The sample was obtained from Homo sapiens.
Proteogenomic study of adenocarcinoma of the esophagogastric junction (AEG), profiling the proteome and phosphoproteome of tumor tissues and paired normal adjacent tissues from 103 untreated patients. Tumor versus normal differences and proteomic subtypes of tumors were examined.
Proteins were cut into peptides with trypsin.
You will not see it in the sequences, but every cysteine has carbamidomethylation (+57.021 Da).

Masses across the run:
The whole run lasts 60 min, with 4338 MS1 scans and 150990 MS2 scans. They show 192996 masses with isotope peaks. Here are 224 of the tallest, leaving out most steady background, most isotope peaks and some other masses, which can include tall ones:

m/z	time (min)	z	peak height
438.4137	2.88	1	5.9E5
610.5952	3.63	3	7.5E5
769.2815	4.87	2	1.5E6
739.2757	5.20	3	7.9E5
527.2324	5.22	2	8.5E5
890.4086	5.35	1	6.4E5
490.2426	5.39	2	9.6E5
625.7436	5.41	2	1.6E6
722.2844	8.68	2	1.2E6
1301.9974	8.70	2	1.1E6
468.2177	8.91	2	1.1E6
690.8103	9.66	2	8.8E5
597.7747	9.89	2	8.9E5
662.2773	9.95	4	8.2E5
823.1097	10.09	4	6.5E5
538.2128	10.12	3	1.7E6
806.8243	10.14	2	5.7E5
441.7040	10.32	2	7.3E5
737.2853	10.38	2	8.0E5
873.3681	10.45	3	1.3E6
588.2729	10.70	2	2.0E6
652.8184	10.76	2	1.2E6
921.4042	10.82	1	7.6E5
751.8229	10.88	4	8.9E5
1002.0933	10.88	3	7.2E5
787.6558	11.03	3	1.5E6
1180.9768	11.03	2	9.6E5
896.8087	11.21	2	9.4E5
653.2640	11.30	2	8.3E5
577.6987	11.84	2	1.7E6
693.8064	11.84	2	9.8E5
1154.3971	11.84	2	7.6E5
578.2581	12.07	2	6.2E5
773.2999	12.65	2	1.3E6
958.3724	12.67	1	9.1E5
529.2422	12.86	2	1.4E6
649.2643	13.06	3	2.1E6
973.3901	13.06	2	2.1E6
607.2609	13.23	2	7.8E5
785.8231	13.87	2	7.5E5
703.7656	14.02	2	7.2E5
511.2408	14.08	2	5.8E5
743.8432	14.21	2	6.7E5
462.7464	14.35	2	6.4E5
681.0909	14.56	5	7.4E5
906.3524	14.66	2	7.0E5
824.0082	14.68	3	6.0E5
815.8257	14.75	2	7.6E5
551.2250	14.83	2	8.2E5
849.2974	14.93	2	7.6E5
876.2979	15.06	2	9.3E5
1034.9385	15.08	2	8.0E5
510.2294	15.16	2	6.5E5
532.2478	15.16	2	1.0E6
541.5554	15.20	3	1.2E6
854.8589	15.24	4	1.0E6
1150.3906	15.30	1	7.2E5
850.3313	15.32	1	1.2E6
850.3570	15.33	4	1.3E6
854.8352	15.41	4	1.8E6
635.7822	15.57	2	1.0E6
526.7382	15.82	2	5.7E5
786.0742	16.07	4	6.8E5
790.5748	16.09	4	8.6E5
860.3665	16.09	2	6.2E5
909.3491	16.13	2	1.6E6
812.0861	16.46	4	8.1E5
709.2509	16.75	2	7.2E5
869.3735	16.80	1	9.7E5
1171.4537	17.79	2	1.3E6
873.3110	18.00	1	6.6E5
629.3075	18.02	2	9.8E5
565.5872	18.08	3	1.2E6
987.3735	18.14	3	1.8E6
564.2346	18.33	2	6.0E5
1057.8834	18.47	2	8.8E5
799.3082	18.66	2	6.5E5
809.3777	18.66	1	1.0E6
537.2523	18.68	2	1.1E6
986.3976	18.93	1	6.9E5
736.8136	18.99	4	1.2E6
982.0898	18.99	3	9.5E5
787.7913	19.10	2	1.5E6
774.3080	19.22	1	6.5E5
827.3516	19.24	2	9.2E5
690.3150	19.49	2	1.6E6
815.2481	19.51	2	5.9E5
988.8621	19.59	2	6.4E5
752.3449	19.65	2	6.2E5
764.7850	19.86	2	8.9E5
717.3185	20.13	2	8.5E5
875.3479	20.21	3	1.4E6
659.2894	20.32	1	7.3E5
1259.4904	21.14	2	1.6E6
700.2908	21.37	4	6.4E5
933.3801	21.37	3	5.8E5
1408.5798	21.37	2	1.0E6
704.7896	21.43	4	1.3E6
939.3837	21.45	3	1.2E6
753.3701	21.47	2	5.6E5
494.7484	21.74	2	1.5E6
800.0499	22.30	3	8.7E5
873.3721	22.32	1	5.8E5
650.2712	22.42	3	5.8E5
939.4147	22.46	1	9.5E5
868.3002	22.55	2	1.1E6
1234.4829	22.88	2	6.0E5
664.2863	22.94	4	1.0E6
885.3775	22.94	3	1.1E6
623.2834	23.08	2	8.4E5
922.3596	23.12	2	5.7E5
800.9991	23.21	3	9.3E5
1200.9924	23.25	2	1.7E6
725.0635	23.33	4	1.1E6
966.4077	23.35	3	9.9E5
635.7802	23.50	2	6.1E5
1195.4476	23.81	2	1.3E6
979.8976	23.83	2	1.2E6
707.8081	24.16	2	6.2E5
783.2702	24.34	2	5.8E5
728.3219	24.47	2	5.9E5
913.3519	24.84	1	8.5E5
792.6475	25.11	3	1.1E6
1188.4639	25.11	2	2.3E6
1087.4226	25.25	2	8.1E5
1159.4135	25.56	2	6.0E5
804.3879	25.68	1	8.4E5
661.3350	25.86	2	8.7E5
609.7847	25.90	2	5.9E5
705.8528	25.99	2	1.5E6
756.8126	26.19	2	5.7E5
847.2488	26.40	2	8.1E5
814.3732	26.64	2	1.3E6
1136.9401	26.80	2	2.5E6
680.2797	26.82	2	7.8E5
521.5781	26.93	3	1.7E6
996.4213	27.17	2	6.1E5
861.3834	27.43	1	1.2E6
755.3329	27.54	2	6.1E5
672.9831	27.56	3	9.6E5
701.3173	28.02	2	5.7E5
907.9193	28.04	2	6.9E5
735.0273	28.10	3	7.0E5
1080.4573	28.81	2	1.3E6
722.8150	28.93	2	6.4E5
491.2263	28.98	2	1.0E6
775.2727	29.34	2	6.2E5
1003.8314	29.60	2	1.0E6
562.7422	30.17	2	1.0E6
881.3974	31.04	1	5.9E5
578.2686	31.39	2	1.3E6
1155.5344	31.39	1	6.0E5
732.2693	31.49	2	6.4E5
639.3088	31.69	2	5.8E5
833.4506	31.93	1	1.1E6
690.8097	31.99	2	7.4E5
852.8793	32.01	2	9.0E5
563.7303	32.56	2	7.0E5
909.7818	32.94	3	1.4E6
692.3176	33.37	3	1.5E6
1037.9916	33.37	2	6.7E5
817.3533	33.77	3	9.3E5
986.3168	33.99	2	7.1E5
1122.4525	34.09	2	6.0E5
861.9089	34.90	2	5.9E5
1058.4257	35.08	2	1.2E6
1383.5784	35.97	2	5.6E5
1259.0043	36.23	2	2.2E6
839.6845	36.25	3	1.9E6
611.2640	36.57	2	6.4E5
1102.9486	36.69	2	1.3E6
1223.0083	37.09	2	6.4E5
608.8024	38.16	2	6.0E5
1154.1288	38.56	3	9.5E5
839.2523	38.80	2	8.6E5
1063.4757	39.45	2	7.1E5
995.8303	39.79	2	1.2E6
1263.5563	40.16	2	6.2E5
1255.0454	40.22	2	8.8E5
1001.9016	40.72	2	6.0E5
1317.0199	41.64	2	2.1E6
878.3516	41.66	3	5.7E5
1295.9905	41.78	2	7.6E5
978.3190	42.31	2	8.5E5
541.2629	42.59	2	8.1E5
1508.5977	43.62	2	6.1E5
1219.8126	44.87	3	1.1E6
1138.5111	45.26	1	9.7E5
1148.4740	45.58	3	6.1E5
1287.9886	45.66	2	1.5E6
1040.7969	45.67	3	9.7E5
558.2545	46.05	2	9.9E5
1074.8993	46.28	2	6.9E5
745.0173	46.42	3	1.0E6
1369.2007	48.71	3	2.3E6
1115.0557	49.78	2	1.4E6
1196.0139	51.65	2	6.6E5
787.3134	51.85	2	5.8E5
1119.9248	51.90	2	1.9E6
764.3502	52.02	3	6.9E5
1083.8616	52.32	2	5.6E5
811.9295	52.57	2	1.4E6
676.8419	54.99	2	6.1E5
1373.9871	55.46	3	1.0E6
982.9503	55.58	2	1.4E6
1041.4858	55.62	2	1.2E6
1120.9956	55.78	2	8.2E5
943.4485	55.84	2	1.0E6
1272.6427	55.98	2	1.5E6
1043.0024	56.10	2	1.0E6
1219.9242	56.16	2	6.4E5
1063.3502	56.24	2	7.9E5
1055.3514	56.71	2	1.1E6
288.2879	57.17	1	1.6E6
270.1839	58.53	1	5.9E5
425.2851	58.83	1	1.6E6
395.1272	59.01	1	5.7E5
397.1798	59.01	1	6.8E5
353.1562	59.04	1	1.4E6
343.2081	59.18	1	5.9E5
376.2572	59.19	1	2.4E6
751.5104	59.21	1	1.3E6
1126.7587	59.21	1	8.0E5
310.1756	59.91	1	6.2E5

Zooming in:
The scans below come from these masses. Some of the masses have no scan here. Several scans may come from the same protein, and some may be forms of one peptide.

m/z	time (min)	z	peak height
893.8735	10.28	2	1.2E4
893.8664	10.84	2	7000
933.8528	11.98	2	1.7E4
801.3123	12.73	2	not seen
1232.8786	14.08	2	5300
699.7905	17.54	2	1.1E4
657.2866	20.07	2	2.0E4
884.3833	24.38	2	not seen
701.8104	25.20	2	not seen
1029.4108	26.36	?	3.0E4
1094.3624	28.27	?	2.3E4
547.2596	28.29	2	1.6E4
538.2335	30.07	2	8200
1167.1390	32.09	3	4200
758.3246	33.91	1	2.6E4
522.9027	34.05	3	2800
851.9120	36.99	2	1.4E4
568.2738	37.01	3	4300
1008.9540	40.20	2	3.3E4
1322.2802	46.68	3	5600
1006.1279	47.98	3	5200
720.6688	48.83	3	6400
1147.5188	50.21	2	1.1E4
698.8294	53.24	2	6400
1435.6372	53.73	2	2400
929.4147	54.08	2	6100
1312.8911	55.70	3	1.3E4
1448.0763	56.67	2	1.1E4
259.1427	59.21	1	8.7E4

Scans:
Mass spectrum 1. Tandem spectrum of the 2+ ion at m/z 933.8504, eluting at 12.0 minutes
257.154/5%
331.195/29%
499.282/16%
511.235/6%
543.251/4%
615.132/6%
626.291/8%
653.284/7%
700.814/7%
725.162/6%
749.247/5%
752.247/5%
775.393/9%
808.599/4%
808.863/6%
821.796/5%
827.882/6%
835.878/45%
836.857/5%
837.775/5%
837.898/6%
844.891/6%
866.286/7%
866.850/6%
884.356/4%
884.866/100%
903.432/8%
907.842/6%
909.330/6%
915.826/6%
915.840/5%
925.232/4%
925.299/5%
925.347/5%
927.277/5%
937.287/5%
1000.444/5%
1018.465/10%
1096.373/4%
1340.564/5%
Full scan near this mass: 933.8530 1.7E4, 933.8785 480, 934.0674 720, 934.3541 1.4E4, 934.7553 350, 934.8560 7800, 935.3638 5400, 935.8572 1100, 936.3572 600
Candidate peptides:
1. GKAES(ph)S(ph)EDETSSPAPSK | 85%
Source protein: Rab-interacting lysosomal protein (RILP, Q96NA2)
Matched peaks: 884.866 prec-H3PO4²⁺; 331.195 y3; 499.282 y5; 1018.465 y10; 903.432 y9; 866.286 b8-H3PO4; 925.347 prec-NH3²⁺; 1000.444 y10-H2O; 1096.373 b10-H3PO4

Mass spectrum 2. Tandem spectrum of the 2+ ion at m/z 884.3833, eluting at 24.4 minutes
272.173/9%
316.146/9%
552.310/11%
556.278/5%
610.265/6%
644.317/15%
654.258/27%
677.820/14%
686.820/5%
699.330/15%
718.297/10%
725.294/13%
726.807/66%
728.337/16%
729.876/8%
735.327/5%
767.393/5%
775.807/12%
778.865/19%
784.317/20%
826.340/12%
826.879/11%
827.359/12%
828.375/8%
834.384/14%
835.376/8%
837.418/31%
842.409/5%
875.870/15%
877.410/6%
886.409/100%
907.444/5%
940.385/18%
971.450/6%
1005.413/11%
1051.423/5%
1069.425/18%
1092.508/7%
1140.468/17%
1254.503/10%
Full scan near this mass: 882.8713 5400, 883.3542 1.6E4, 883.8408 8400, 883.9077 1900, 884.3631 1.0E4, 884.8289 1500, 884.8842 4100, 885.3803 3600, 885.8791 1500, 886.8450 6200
Candidate peptides:
1. SLDPTNAENTASQS(ph)PR | 90%
2. SLDPTNAENTAS(ph)QSPR | 10%
The doubt is over which residue is modified.
Source protein: Death domain-associated protein 6 (DAXX, Q9UER7)
Matched peaks (top candidate): 726.807 y13²⁺; 654.258 y5; 784.317 y14²⁺; 940.385 y8; 1069.425 y9; 1140.468 y10; 875.870 prec-NH3²⁺; 699.330 b7; 677.820 y13-H3PO4²⁺; 725.294 y6; 775.807 y14-NH3²⁺; 826.340 y7; 1254.503 y11; 718.297 y13-NH3²⁺; 316.146 b3; 272.173 y2; 828.375 b8; 971.450 y9-H3PO4; 842.409 y8-H3PO4; 556.278 y5-H3PO4; 735.327 y14-H3PO4²⁺; 1051.423 y9-H2O

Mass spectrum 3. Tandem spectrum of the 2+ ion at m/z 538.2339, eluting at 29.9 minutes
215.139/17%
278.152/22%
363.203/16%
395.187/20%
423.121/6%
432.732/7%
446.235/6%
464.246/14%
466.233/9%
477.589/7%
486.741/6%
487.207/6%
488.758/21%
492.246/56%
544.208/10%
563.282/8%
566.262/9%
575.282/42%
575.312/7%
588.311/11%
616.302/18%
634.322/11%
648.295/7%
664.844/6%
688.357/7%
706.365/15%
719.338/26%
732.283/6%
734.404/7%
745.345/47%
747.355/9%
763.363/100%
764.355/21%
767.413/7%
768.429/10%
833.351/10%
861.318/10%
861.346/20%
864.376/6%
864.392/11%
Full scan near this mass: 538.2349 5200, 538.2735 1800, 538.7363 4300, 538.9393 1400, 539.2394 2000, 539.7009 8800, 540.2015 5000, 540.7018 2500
Candidate peptides:
1. S(ph)TTPPPAEPV | 45%
2. STT(ph)PPPAEPV | 40%
3. ST(ph)TPPPAEPV | 10%
The doubt is over which residue is modified.
Source protein: Ras GTPase-activating protein-binding protein 2 (G3BP2, Q9UN86)
Matched peaks (top candidate): 763.363 b8-H3PO4; 492.246 int PPPAE; 861.346 b8; 215.139 y2; 363.203 int PPPA; 706.365 y7; 634.322 b7-H3PO4; 466.233 b5-H3PO4; 563.282 b6-H3PO4; 688.357 y7-H2O; 732.283 b7

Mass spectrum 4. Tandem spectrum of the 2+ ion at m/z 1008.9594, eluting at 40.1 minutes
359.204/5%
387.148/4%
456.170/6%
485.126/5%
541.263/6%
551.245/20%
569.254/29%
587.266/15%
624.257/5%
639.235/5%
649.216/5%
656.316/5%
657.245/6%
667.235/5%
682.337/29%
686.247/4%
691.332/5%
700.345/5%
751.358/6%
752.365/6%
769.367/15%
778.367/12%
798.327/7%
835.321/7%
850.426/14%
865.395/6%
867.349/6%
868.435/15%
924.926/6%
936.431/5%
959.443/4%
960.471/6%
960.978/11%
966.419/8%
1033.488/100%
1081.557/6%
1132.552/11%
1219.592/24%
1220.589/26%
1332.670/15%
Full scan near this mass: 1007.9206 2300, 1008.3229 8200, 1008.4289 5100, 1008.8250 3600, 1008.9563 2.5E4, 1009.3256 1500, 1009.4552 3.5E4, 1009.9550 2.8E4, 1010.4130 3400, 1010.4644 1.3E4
Candidate peptides:
1. TS(ph)SESIISVPASSTSGSPSR | 60%
2. TSS(ph)ESIISVPASSTSGSPSR | 25%
3. T(ph)SSESIISVPASSTSGSPSR | 10%
The doubt is over which residue is modified.
Source protein: Actin-binding LIM protein 2 (ABLIM2, Q6H8Q1)
Matched peaks (top candidate): 1033.488 y11; 1220.589 y13 13C; 1219.592 y13; 1332.670 y14; 587.266 b6-H3PO4; 778.367 y8; 1132.552 y12; 966.419 b9-H2O; 798.327 b7; 865.395 y9; 867.349 b8-H2O; 667.235 b6-H2O; 700.345 b7-H3PO4; 691.332 y7; 936.431 y10; 485.126 b4; 359.204 y3; 387.148 b4-H3PO4

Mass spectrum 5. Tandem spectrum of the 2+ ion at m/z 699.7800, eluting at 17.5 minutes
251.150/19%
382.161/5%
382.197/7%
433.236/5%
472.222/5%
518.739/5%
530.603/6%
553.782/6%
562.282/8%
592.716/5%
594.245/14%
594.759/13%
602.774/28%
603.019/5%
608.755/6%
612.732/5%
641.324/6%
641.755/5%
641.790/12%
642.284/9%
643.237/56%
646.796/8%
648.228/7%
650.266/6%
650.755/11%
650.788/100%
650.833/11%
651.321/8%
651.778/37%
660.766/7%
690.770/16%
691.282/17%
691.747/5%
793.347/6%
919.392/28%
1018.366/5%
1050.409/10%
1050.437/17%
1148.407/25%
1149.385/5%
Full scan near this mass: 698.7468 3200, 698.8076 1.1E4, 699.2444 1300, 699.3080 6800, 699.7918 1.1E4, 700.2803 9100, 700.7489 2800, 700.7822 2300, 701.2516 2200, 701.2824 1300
Candidate peptides:
1. IHMGS(ph)CAENTAK | 99%
Source protein: Acetyl-CoA acetyltransferase, mitochondrial (ACAT1, P24752)
Matched peaks: 650.788 prec-H3PO4²⁺; 643.237 y11²⁺; 919.392 y9-H3PO4; 1148.407 y10; 251.150 b2; 1050.437 y10-H3PO4; 690.770 prec-H2O²⁺; 594.245 y11-H3PO4²⁺; 562.282 y5; 793.347 y7; 433.236 y4

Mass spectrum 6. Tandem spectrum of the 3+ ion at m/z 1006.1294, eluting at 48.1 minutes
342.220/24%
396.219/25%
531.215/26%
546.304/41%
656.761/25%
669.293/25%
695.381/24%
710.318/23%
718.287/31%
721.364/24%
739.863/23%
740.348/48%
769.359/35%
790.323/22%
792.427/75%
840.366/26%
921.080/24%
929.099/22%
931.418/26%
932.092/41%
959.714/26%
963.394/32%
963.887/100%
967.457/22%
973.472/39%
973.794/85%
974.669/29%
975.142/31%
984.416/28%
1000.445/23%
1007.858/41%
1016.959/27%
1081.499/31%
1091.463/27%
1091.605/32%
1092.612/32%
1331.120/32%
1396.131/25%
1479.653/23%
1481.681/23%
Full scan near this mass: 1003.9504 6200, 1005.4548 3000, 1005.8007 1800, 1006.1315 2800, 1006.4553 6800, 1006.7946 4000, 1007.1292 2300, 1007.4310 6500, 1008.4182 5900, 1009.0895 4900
Candidate peptides:
1. NLEELEEKS(ph)TT(ph)PPPAEPVSLPQEPPK | 30%
2. NLEELEEKST(ph)T(ph)PPPAEPVSLPQEPPK | 20%
3. NLEELEEKS(ph)T(ph)TPPPAEPVSLPQEPPK | 10%
The doubt is over which residue is modified.
Source protein: Ras GTPase-activating protein-binding protein 2 (G3BP2, Q9UN86), if the peptide is right
Matched peaks (top candidate): 546.304 y10²⁺; 973.472 prec-H3PO4³⁺; 963.394 b16²⁺; 1092.612 y10 13C; 1091.605 y10; 840.366 b7-NH3; 396.219 y7-NH3²⁺; 695.381 y6; 1000.445 prec-NH3³⁺; 967.457 b8-H2O

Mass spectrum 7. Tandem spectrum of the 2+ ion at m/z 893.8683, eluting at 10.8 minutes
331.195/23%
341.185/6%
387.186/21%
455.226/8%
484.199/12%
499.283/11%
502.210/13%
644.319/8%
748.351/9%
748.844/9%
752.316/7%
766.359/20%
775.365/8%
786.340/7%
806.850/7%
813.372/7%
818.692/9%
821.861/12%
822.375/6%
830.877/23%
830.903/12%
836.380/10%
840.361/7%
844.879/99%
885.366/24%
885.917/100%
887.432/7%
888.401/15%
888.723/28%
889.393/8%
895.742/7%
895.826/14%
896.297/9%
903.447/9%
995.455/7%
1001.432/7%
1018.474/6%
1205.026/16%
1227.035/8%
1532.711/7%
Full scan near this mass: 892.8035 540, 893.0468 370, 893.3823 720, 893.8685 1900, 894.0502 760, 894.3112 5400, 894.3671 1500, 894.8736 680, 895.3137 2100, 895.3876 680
Against scan 1, this peptide measures about 79.96 Da lighter. The peaks in common include scan 1's y3, y5, y9 and y10.
Candidate peptides:
1. GKAES(ph)SEDETSSPAPSK | 60%
2. GKAESS(ph)EDETSSPAPSK | 30%
The doubt is over which residue is modified.
Source protein: Rab-interacting lysosomal protein (RILP, Q96NA2)
Matched peaks (top candidate): 844.879 prec-H3PO4²⁺; 885.366 prec-NH3²⁺; 331.195 y3; 499.283 y5; 903.447 y9; 455.226 b5-H3PO4; 752.316 y15-H3PO4²⁺; 786.340 b8-H3PO4; 1001.432 y10-NH3; 1018.474 y10

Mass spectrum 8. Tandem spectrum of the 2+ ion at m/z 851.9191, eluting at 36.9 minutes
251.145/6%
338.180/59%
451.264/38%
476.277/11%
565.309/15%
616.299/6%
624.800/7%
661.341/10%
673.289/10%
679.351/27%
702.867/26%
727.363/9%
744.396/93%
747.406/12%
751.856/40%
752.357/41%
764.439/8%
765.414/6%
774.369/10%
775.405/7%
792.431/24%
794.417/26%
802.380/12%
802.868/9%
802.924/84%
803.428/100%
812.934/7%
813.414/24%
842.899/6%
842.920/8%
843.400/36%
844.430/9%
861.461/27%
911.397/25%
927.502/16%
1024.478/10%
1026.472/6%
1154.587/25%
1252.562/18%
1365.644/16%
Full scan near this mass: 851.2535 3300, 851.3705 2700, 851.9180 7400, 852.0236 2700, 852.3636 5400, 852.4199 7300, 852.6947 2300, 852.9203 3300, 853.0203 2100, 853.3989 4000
Candidate peptides:
1. SLHINNIS(ph)PGNTISR | 99%
Source protein: Ras and EF-hand domain-containing protein (RASEF, Q8IZ41)
Matched peaks: 803.428 prec-H3PO4²⁺ 13C; 744.396 y7; 802.924 prec-H3PO4²⁺; 338.180 b3; 752.357 y13²⁺ 13C; 751.856 y13²⁺; 451.264 b4; 843.400 prec-NH3²⁺; 679.351 b6; 861.461 b8-H3PO4; 702.867 y13-H3PO4²⁺; 1154.587 y11-H3PO4; 911.397 y8; 813.414 y8-H3PO4; 792.431 b7; 1252.562 y11; 1365.644 y12; 565.309 b5; 476.277 y4; 661.341 b6-H2O; 1024.478 y9; 727.363 y7-NH3; 764.439 a7; 775.405 b7-NH3

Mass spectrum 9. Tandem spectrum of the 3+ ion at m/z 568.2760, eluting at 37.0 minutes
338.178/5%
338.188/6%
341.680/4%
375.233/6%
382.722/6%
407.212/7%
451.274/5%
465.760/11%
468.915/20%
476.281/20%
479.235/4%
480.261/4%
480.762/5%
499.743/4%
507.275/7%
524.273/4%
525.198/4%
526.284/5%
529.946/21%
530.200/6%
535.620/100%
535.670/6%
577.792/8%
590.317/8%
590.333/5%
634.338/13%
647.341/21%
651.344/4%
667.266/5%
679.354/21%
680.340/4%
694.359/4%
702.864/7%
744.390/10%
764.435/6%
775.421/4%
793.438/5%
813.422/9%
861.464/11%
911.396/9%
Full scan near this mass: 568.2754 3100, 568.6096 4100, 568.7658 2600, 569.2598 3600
The same neutral mass as scan 8, at another charge and at about the same time. Shared peaks include scan 8's b3, b4, b6, y4, y7 and y8.
Candidate peptides:
1. SLHINNIS(ph)PGNTISR | 99%
Source protein: Ras and EF-hand domain-containing protein (RASEF, Q8IZ41)
Matched peaks: 535.620 prec-H3PO4³⁺; 679.354 b6; 647.341 y6; 476.281 y4; 634.338 y12-H3PO4²⁺; 861.464 b8-H3PO4; 744.390 y7; 813.422 y8-H3PO4; 911.396 y8; 577.792 y11-H3PO4²⁺; 407.212 y8-H3PO4²⁺; 702.864 y13-H3PO4²⁺; 375.233 y3; 451.274 b4; 590.333 y5; 338.178 b3; 479.235 int HINN; 775.421 b7-NH3

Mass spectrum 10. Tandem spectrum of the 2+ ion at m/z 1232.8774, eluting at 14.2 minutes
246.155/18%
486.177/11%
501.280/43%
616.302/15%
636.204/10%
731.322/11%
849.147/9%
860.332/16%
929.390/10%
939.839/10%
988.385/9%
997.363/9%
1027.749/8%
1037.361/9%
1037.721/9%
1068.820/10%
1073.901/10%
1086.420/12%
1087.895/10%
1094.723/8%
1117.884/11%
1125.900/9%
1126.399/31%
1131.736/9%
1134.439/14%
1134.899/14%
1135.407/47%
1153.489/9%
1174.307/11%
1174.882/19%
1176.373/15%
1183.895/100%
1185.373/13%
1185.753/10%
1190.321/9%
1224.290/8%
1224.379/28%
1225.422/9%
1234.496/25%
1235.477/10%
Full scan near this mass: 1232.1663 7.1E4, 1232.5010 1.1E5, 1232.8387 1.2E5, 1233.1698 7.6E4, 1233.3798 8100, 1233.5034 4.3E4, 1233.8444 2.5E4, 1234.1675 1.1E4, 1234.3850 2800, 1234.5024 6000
Candidate peptides:
1. DEDEKQDS(ph)DS(ph)ES(ph)EDDGPTAR | 85%
Source protein: Protein SDA1 homolog (SDAD1, Q9NVU7)
Matched peaks: 1183.895 prec-H3PO4²⁺; 501.280 y5; 1126.399 y19-H3PO4²⁺; 1224.379 prec-NH3²⁺; 246.155 y2; 860.332 b7; 616.302 y6; 731.322 y7; 929.390 y9-H3PO4; 939.839 y16-H3PO4²⁺; 1225.422 y11-H3PO4

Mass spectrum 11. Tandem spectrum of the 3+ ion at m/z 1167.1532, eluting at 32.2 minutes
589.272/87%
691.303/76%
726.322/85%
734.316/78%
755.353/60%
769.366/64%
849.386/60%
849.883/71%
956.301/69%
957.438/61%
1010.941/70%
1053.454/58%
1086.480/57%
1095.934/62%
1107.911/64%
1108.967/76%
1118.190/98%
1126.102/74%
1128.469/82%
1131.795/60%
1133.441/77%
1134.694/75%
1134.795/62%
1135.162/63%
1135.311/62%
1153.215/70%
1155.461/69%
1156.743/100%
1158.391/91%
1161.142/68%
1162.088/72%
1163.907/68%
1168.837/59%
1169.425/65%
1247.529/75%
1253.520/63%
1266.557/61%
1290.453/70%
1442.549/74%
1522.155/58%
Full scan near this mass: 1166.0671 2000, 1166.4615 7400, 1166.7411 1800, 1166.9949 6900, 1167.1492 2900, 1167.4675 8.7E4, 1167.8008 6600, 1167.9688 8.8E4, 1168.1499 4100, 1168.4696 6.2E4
Candidate peptides:
1. LQGTSSHSADTPEASLDSGEGPSGMAS(ph)QGCPSASR | 30%
2. LQGTSSHSADT(ph)PEASLDSGEGPSGMASQGCPSASR | 10%
The doubt is over which residue is modified.
Source protein: Death domain-associated protein 6 (DAXX, Q9UER7), if the peptide is right
Matched peaks (top candidate): 726.322 b15-H2O²⁺; 734.316 y7; 849.883 b17²⁺ 13C; 1161.142 prec-H2O³⁺; 849.386 b17²⁺

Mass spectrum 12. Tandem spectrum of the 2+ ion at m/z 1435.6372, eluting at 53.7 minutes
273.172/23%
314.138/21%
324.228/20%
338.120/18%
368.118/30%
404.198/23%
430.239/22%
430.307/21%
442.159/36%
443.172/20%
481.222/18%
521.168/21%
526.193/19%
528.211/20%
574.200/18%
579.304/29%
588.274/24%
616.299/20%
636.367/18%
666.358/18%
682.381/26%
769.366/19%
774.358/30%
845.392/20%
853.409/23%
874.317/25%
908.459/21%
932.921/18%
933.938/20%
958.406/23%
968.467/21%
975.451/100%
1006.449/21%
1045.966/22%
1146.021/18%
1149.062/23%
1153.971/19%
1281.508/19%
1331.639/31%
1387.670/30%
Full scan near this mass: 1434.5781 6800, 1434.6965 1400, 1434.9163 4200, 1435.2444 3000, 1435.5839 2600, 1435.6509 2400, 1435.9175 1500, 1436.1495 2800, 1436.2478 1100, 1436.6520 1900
Candidate peptides: unknown

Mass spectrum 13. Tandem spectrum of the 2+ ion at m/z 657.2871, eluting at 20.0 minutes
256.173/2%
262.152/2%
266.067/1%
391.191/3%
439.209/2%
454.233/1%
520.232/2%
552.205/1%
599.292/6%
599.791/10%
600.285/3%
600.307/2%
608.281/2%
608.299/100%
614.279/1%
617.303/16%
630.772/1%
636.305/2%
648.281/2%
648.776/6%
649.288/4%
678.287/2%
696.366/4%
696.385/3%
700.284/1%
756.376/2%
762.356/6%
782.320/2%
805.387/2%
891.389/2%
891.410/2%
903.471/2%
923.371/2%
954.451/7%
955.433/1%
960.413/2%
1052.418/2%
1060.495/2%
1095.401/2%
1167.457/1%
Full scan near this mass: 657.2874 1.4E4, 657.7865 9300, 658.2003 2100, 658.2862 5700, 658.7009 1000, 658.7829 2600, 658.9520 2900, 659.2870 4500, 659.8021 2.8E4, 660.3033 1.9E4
Candidate peptides:
1. RVS(ph)ELEEESR | 99%
Source protein: BICD family-like cargo adapter 2 (BICDL2, A1A5D9)
Matched peaks: 608.299 prec-H3PO4²⁺; 954.451 b8-H3PO4; 762.356 y6; 648.776 prec-NH3²⁺; 696.366 b6-H3PO4; 649.288 y5; 391.191 y3; 256.173 b2; 520.232 y4; 648.281 prec-H2O²⁺; 262.152 y2; 891.410 y7; 960.413 y8-H3PO4; 1052.418 b8; 923.371 b7; 454.233 b4-H3PO4; 552.205 b4

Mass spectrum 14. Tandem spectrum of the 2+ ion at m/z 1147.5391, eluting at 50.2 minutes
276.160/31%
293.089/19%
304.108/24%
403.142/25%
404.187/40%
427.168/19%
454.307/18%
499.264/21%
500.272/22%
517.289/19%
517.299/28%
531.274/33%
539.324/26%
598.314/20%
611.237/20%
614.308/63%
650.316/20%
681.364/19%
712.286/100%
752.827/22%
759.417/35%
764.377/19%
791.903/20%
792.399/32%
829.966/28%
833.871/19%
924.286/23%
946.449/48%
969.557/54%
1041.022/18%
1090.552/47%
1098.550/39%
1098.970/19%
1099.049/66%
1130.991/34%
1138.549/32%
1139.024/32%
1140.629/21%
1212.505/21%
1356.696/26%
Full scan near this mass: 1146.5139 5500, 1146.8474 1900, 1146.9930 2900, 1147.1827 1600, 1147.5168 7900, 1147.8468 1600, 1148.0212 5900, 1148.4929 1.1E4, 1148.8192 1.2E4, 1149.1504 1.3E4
Candidate peptides:
1. TDSVKT(ph)PESEGNPLLEQLEK | 98%
Source protein: Jun dimerization protein 2 (JDP2, Q8WYK2)
Matched peaks: 712.286 b6; 1099.049 prec-H3PO4²⁺ 13C; 614.308 b6-H3PO4; 969.557 y8; 946.449 y16²⁺; 1098.550 prec-H3PO4²⁺; 759.417 y6; 531.274 b5; 792.399 y14²⁺ 13C; 1138.549 prec-H2O²⁺; 1139.024 prec-NH3²⁺; 276.160 y2; 517.299 y4; 1356.696 y12; 403.142 int ESEG; 304.108 b3; 500.272 y4-NH3; 1140.629 y10; 791.903 y14²⁺

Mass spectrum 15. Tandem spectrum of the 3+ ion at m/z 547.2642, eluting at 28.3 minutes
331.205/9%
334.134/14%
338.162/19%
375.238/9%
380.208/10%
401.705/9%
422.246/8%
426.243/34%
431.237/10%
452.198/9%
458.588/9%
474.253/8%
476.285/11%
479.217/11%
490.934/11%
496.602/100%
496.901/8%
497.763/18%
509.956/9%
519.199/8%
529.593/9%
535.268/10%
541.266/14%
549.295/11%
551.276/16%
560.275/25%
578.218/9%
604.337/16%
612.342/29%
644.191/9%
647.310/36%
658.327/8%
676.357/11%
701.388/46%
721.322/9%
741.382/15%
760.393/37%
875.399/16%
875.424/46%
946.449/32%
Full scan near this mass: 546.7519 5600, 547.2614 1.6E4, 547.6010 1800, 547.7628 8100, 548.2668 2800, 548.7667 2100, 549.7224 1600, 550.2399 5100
Candidate peptides: unknown
Several fragments fit a peptide of similar m/z: FADLSEAANR [z=2] - 431.237 y4; 560.275 y5; 647.310 y6; 760.393 y7; 875.424 y8

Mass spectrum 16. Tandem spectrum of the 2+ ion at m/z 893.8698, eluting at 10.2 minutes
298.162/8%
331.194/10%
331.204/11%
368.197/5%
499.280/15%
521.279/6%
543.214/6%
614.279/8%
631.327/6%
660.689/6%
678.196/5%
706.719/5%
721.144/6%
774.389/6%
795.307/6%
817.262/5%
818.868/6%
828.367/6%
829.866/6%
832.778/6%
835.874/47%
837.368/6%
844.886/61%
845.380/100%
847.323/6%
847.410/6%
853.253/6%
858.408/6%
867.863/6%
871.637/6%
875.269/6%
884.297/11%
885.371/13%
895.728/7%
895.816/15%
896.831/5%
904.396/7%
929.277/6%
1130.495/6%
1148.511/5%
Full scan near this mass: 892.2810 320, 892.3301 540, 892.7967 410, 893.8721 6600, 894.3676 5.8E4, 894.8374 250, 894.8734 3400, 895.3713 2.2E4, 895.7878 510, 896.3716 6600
Candidate peptides:
1. GKAES(ph)SEDETSSPAPSK | 40%
2. GKAESS(ph)EDETSSPAPSK | 40%
3. GKAESSEDETSS(ph)PAPSK | 5%
The doubt is over which residue is modified.
Source protein: Rab-interacting lysosomal protein (RILP, Q96NA2)
Matched peaks (top candidate): 845.380 prec-H3PO4²⁺ 13C; 844.886 prec-H3PO4²⁺; 499.280 y5; 885.371 prec-NH3²⁺; 884.297 b8; 331.194 y3; 774.389 y8; 1130.495 y11-NH3; 368.197 b4-H2O

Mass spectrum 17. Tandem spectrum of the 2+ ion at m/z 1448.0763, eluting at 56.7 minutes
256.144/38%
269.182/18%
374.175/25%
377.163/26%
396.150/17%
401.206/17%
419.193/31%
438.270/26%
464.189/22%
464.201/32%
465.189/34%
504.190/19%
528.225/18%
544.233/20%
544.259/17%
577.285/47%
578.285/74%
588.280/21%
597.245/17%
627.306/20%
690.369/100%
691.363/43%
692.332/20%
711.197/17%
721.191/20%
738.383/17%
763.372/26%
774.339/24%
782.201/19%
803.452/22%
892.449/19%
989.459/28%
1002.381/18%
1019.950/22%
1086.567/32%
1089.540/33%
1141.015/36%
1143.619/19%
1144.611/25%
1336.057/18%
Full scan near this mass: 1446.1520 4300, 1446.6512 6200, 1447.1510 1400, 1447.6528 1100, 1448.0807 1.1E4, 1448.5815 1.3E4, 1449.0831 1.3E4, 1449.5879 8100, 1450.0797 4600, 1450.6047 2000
Candidate peptides:
1. M(ox)LGTPEEAES(ph)S(ph)EDEAGPWILLSDDK | 80%
2. M(ox)LGT(ph)PEEAESS(ph)EDEAGPWILLSDDK | 5%
3. M(ox)LGT(ph)PEEAES(ph)SEDEAGPWILLSDDK | 5%
The doubt is over which residue is modified.
Source protein: Rab-interacting lysosomal protein (RILP, Q96NA2)
Matched peaks (top candidate): 690.369 y6; 577.285 y5; 1086.567 y9; 464.201 y4; 419.193 b4; 377.163 y3; 774.339 b7; 803.452 y7; 1143.619 y10

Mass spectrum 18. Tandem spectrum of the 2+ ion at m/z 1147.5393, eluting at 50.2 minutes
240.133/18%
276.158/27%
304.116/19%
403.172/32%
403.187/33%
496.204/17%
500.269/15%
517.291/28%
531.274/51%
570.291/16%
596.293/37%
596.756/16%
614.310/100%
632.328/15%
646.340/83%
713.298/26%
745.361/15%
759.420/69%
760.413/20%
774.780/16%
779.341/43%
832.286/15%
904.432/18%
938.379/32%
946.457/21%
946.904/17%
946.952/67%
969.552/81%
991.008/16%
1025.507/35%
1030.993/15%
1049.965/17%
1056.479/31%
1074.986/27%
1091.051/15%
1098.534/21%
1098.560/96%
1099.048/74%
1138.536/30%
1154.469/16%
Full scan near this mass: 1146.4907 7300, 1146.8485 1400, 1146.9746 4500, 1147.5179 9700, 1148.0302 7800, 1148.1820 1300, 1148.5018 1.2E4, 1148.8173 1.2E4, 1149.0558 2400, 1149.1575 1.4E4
The same precursor as scan 14 and at about the same time. Shared peaks include scan 14's b3, b5, y2, y4, y6, y8 and y16²⁺.
Candidate peptides:
1. TDSVKT(ph)PESEGNPLLEQLEK | 80%
2. TDSVKTPES(ph)EGNPLLEQLEK | 20%
The doubt is over which residue is modified.
Source protein: Jun dimerization protein 2 (JDP2, Q8WYK2)
Matched peaks (top candidate): 614.310 b6-H3PO4; 1098.560 prec-H3PO4²⁺; 646.340 y5; 969.552 y8; 759.420 y6; 531.274 b5; 1025.507 b19-H3PO4²⁺; 403.187 b4; 938.379 b8; 1056.479 b10-H3PO4; 1138.536 prec-H2O²⁺; 517.291 y4; 276.158 y2; 946.457 y16²⁺; 304.116 b3; 904.432 b17-H3PO4²⁺; 1154.469 b10; 1030.993 y18-NH3²⁺; 500.269 y4-NH3

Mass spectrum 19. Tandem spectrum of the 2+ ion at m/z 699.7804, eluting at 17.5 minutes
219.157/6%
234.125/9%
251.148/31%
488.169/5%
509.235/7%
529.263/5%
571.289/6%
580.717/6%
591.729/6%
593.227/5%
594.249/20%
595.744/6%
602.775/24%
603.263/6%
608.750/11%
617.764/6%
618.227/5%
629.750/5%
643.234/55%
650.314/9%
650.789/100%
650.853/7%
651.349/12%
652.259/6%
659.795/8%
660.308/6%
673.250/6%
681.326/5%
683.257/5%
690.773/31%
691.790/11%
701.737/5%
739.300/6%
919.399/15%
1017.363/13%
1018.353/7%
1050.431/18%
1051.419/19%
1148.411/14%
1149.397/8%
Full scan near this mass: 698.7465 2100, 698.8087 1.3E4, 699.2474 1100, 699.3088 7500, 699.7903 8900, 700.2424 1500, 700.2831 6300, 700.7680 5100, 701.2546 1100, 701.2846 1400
The same precursor as scan 5 and at about the same time. Recurring here: that scan's b2, y10 and y11²⁺.
Candidate peptides:
1. IHMGS(ph)CAENTAK | 75%
2. IHMGSCAENT(ph)AK | 15%
The doubt is over which residue is modified.
Source protein: Acetyl-CoA acetyltransferase, mitochondrial (ACAT1, P24752)
Matched peaks (top candidate): 650.789 prec-H3PO4²⁺; 643.234 y11²⁺; 690.773 prec-H2O²⁺; 251.148 b2; 594.249 y11-H3PO4²⁺; 1050.431 y10-H3PO4; 919.399 y9-H3PO4; 1148.411 y10; 1017.363 y9; 739.300 b7-H3PO4; 618.227 b11-NH3²⁺

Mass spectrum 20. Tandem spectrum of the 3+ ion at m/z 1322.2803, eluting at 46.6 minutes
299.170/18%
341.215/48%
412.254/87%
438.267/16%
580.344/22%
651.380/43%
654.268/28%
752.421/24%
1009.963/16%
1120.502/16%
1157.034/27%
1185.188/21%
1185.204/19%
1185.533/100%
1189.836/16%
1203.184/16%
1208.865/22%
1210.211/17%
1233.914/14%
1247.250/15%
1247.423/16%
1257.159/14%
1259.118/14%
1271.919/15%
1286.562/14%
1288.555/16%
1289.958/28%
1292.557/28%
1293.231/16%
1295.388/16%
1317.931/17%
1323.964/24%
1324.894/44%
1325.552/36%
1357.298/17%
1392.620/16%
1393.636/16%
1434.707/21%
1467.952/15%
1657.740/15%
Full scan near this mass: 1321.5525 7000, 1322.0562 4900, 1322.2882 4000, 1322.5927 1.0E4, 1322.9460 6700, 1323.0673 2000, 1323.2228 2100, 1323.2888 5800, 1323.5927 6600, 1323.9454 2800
Candidate peptides:
1. LNLAPAATTSNEPSGNNPPTHLSLDPTNAENTASQS(ph)PR | 45%
2. LNLAPAATTSNEPSGNNPPTHLSLDPTNAENTAS(ph)QSPR | 10%
The doubt is over which residue is modified.
Source protein: Death domain-associated protein 6 (DAXX, Q9UER7), if the peptide is right
Matched peaks (top candidate): 412.254 b4; 341.215 b3; 651.380 b7; 654.268 y5; 1157.034 y21²⁺; 752.421 b8; 580.344 b6; 299.170 int NLA; 1657.740 y31²⁺

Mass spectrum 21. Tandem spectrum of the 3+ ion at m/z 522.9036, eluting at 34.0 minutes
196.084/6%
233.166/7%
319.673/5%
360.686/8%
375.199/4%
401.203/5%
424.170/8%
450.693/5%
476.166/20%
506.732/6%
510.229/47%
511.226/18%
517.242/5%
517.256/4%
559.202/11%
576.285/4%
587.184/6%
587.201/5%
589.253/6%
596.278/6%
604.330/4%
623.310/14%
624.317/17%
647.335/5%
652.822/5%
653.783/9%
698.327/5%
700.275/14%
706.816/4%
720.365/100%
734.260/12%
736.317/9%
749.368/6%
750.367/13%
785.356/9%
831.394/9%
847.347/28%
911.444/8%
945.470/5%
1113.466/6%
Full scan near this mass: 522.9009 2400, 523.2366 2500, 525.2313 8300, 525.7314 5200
Candidate peptides:
1. FIGHS(ph)PQPLGYDR | 99%
Source protein: Ras and EF-hand domain-containing protein (RASEF, Q8IZ41)
Matched peaks: 720.365 y6; 510.229 y4; 847.347 b7; 623.310 y5; 831.394 y7-NH3; 653.783 y11²⁺; 424.170 b7²⁺; 360.686 y6²⁺; 233.166 a2; 749.368 b7-H3PO4; 945.470 y8; 576.285 y10-H3PO4²⁺

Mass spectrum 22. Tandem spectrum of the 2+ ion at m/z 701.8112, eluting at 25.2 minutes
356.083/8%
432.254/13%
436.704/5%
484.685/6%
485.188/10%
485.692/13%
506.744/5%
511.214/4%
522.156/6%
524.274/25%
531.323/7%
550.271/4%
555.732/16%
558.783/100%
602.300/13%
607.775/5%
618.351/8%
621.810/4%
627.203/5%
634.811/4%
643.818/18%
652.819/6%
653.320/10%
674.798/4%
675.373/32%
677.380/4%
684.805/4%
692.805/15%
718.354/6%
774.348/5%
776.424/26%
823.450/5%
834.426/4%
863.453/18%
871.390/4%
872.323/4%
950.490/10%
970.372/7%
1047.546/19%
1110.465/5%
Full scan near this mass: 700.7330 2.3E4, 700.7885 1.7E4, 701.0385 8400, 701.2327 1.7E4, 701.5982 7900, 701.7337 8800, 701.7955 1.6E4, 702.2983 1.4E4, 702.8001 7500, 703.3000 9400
Candidate peptides:
1. TSS(ph)PSSTGSVSLGR | 98%
Source protein: Actin-binding LIM protein 2 (ABLIM2, Q6H8Q1)
Matched peaks: 558.783 y12-H3PO4²⁺; 675.373 y7; 776.424 y8; 524.274 y11²⁺; 1047.546 y11; 863.453 y9; 692.805 prec-H2O²⁺; 432.254 y4; 602.300 y13-H3PO4²⁺; 950.490 y10; 618.351 y6; 356.083 b3; 531.323 y5; 522.156 b5-H2O; 652.819 prec-H3PO4²⁺; 607.775 y12²⁺; 627.203 b6

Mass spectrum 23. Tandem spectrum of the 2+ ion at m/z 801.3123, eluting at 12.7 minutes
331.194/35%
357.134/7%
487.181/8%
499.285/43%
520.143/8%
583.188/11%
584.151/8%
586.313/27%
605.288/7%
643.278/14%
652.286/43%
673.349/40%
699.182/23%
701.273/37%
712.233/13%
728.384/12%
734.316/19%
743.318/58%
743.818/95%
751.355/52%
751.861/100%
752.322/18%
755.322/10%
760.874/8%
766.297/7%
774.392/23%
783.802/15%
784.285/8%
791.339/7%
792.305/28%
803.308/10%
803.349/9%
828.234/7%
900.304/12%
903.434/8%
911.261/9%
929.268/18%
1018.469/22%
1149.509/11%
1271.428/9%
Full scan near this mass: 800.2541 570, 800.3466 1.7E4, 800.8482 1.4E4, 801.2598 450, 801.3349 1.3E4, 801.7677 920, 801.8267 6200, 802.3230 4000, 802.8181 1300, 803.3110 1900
Against scan 1, this peptide measures about 265.08 Da lighter. Shared peaks include scan 1's y3, y5, y9 and y10.
Candidate peptides:
1. AESS(ph)EDETSSPAPSK | 80%
2. AES(ph)SEDETSSPAPSK | 15%
The doubt is over which residue is modified.
Source protein: Rab-interacting lysosomal protein (RILP, Q96NA2)
Matched peaks (top candidate): 499.285 y5; 652.286 y13-H3PO4²⁺; 673.349 y7; 701.273 y13²⁺; 331.194 y3; 792.305 prec-H2O²⁺; 586.313 y6; 774.392 y8; 699.182 b6; 1018.469 y10; 929.268 b8; 752.322 prec-H3PO4²⁺; 911.261 b8-H2O; 1271.428 b12; 903.434 y9; 584.151 b5; 828.234 b7; 357.134 b4-H3PO4

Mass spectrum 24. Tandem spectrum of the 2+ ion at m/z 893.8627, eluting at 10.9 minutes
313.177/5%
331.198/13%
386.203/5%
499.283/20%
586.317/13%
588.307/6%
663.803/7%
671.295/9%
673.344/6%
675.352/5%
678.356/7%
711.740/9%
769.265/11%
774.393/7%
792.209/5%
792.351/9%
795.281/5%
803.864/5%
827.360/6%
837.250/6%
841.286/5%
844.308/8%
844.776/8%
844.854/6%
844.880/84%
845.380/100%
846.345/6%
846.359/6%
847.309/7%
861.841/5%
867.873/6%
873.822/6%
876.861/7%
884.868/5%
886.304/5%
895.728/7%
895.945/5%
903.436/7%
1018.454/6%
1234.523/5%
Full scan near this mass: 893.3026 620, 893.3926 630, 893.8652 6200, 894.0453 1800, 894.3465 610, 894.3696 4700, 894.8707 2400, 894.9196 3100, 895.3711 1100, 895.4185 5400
Relative to scan 1, this peptide measures about 79.98 Da lighter. Recurring here: that scan's y3, y5, y9 and y10.
Candidate peptides:
1. GKAES(ph)SEDETSSPAPSK | 85%
2. GKAESS(ph)EDETSSPAPSK | 15%
The doubt is over which residue is modified.
Source protein: Rab-interacting lysosomal protein (RILP, Q96NA2)
Matched peaks (top candidate): 845.380 prec-H3PO4²⁺ 13C; 844.880 prec-H3PO4²⁺; 499.283 y5; 331.198 y3; 586.317 y6; 769.265 b7; 671.295 b7-H3PO4; 774.393 y8; 903.436 y9; 1018.454 y10; 673.344 y7; 386.203 b4; 884.868 prec-H2O²⁺; 1234.523 y12

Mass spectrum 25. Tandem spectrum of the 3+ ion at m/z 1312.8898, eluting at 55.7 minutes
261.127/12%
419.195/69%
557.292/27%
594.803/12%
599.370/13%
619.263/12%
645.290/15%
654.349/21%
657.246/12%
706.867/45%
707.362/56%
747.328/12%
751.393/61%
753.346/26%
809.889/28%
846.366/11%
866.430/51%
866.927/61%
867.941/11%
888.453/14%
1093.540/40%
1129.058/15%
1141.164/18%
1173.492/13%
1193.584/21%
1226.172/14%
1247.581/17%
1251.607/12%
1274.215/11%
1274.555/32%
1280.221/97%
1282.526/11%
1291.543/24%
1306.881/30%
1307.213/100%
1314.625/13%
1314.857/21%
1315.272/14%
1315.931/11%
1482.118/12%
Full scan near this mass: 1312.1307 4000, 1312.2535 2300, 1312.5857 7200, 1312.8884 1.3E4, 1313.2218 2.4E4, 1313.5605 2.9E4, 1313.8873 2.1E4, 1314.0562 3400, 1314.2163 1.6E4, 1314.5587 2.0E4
Candidate peptides:
1. M(ox)LGTPEEAES(ph)S(ph)EDEAGPWILLSDDKGDHPPPPESK | 85%
Source protein: Rab-interacting lysosomal protein (RILP, Q96NA2)
Matched peaks: 1307.213 prec-NH3³⁺; 1280.221 prec-H3PO4³⁺; 419.195 b4; 866.927 y16²⁺ 13C; 751.393 y7; 866.430 y16²⁺; 1306.881 prec-H2O³⁺; 809.889 y15²⁺; 557.292 y5; 753.346 y14²⁺; 1291.543 prec-CH4SO³⁺; 654.349 y6; 645.290 b6; 1226.172 y33³⁺; 888.453 y8; 594.803 y11²⁺; 1482.118 y26²⁺; 261.127 b2

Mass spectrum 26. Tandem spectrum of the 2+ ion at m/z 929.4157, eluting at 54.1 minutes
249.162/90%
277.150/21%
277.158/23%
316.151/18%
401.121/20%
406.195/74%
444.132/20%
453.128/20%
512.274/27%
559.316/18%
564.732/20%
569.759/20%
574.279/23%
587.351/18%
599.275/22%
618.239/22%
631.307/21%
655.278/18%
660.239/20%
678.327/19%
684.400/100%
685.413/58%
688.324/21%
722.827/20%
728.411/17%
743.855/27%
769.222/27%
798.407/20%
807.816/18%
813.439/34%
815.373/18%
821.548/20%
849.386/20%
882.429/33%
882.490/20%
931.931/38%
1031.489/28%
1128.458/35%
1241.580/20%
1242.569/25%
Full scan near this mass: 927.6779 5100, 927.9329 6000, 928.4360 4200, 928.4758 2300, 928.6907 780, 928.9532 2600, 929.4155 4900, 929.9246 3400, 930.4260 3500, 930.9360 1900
Candidate peptides:
1. YIEIDS(ph)DEEPRGELL | 80%
Source protein: Protein SDA1 homolog (SDAD1, Q9NVU7), if the peptide is right
Matched peaks: 684.400 y6; 249.162 a2; 406.195 b3; 813.439 y7; 277.158 b2; 1241.580 y11-H3PO4; 587.351 y5

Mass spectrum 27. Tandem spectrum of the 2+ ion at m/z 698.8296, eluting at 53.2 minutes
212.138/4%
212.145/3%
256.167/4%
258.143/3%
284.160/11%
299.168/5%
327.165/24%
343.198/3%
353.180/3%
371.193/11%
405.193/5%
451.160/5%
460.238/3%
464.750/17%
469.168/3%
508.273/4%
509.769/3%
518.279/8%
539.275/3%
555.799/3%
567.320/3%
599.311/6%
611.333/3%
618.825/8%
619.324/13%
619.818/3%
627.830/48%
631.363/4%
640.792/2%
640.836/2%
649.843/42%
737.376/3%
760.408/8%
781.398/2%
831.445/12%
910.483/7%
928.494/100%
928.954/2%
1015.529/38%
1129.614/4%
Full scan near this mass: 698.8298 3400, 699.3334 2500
Candidate peptides:
1. TS(ph)LSPAEILEEK | 85%
2. T(ph)SLSPAEILEEK | 15%
The doubt is over which residue is modified.
Source protein: BICD family-like cargo adapter 2 (BICDL2, A1A5D9)
Matched peaks (top candidate): 928.494 y8; 649.843 prec-H3PO4²⁺; 1015.529 y9; 464.750 y8²⁺; 831.445 y7; 371.193 b4-H3PO4; 284.160 b3-H3PO4; 760.408 y6; 518.279 y4; 910.483 y8-H2O; 599.311 y11-H3PO4²⁺; 405.193 y3; 451.160 b4-H2O; 631.363 y5; 508.273 y9²⁺; 469.168 b4; 555.799 y10-H2O²⁺; 539.275 b6-H3PO4; 258.143 y2-H2O; 781.398 b8-H3PO4

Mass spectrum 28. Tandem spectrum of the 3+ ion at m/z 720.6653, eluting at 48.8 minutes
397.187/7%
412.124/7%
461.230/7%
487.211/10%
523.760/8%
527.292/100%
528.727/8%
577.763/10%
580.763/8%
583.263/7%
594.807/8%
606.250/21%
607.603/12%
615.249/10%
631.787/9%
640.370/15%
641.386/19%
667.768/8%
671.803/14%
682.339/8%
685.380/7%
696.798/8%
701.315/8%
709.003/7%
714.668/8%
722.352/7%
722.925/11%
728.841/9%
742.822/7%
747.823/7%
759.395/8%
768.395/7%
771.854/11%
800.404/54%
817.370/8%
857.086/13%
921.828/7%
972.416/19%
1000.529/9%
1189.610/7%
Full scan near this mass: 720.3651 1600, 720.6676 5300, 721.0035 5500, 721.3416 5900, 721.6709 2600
Candidate peptides:
1. VDS(ph)PSHGLVTSSLCIPSPAR | 65%
2. VDSPS(ph)HGLVTSSLCIPSPAR | 20%
The doubt is over which residue is modified.
Source protein: Death domain-associated protein 6 (DAXX, Q9UER7)
Matched peaks (top candidate): 527.292 y5; 800.404 y7; 972.416 b9; 640.370 y6; 671.803 b13-H2O²⁺; 1000.529 y9; 714.668 prec-H2O³⁺; 594.807 y11²⁺; 817.370 b15²⁺; 580.763 b11²⁺; 768.395 b15-H3PO4²⁺

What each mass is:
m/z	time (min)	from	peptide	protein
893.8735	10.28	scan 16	GKAES(ph)SEDETSSPAPSK (site uncertain)	RILP
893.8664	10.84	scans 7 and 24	GKAES(ph)SEDETSSPAPSK (site uncertain)	RILP
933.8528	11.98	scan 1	GKAES(ph)S(ph)EDETSSPAPSK	RILP
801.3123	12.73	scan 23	AESS(ph)EDETSSPAPSK (site uncertain)	RILP
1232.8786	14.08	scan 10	DEDEKQDS(ph)DS(ph)ES(ph)EDDGPTAR	SDAD1
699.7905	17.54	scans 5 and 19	IHMGS(ph)CAENTAK	ACAT1
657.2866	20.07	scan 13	RVS(ph)ELEEESR	BICDL2
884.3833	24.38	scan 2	SLDPTNAENTASQS(ph)PR (site uncertain)	DAXX
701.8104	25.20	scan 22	TSS(ph)PSSTGSVSLGR	ABLIM2
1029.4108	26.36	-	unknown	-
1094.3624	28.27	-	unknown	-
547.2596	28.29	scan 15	unknown	-
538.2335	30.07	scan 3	S(ph)TTPPPAEPV (site uncertain)	G3BP2
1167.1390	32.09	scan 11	LQGTSSHSADTPEASLDSGEGPSGMAS(ph)QGCPSASR (only a guess)	DAXX, if the peptide is right
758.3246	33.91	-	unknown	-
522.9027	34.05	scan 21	FIGHS(ph)PQPLGYDR	RASEF
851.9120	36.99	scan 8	SLHINNIS(ph)PGNTISR	RASEF
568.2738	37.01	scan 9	SLHINNIS(ph)PGNTISR	RASEF
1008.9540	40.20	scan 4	TS(ph)SESIISVPASSTSGSPSR (site uncertain)	ABLIM2
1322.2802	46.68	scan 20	LNLAPAATTSNEPSGNNPPTHLSLDPTNAENTASQS(ph)PR (only a guess)	DAXX, if the peptide is right
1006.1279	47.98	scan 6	NLEELEEKS(ph)TT(ph)PPPAEPVSLPQEPPK (only a guess)	G3BP2, if the peptide is right
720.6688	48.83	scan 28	VDS(ph)PSHGLVTSSLCIPSPAR (site uncertain)	DAXX
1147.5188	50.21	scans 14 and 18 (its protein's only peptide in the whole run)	TDSVKT(ph)PESEGNPLLEQLEK	JDP2 (rests on one peptide)
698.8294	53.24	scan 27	TS(ph)LSPAEILEEK (site uncertain)	BICDL2
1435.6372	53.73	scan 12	unknown	-
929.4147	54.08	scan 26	YIEIDS(ph)DEEPRGELL (uncertain)	SDAD1, if the peptide is right
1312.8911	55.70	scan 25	M(ox)LGTPEEAES(ph)S(ph)EDEAGPWILLSDDKGDHPPPPESK	RILP
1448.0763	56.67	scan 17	M(ox)LGTPEEAES(ph)S(ph)EDEAGPWILLSDDK (site uncertain)	RILP
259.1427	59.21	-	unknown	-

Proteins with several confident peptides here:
- Scans 1, 7, 16, 17, 23, 24 and 25: 4 peptides of Rab-interacting lysosomal protein (RILP, Q96NA2). These scans cover residues 305-339 and 350-366 of its 401 residues.
- Scans 2 and 28: 2 peptides of Death domain-associated protein 6 (DAXX, Q9UER7). These scans cover residues 165-180 and 686-705 of its 740 residues. Scans 11 and 20 may belong here too.
- Scans 4 and 22: 2 peptides of Actin-binding LIM protein 2 (ABLIM2, Q6H8Q1). These scans cover residues 278-297 and 362-375 of its 611 residues.
- Scans 8, 9 and 21: 2 peptides of Ras and EF-hand domain-containing protein (RASEF, Q8IZ41). These scans cover residues 370-384 and 389-401 of its 740 residues.
- Scans 13 and 27: 2 peptides of BICD family-like cargo adapter 2 (BICDL2, A1A5D9). These scans cover residues 275-284 and 348-359 of its 508 residues.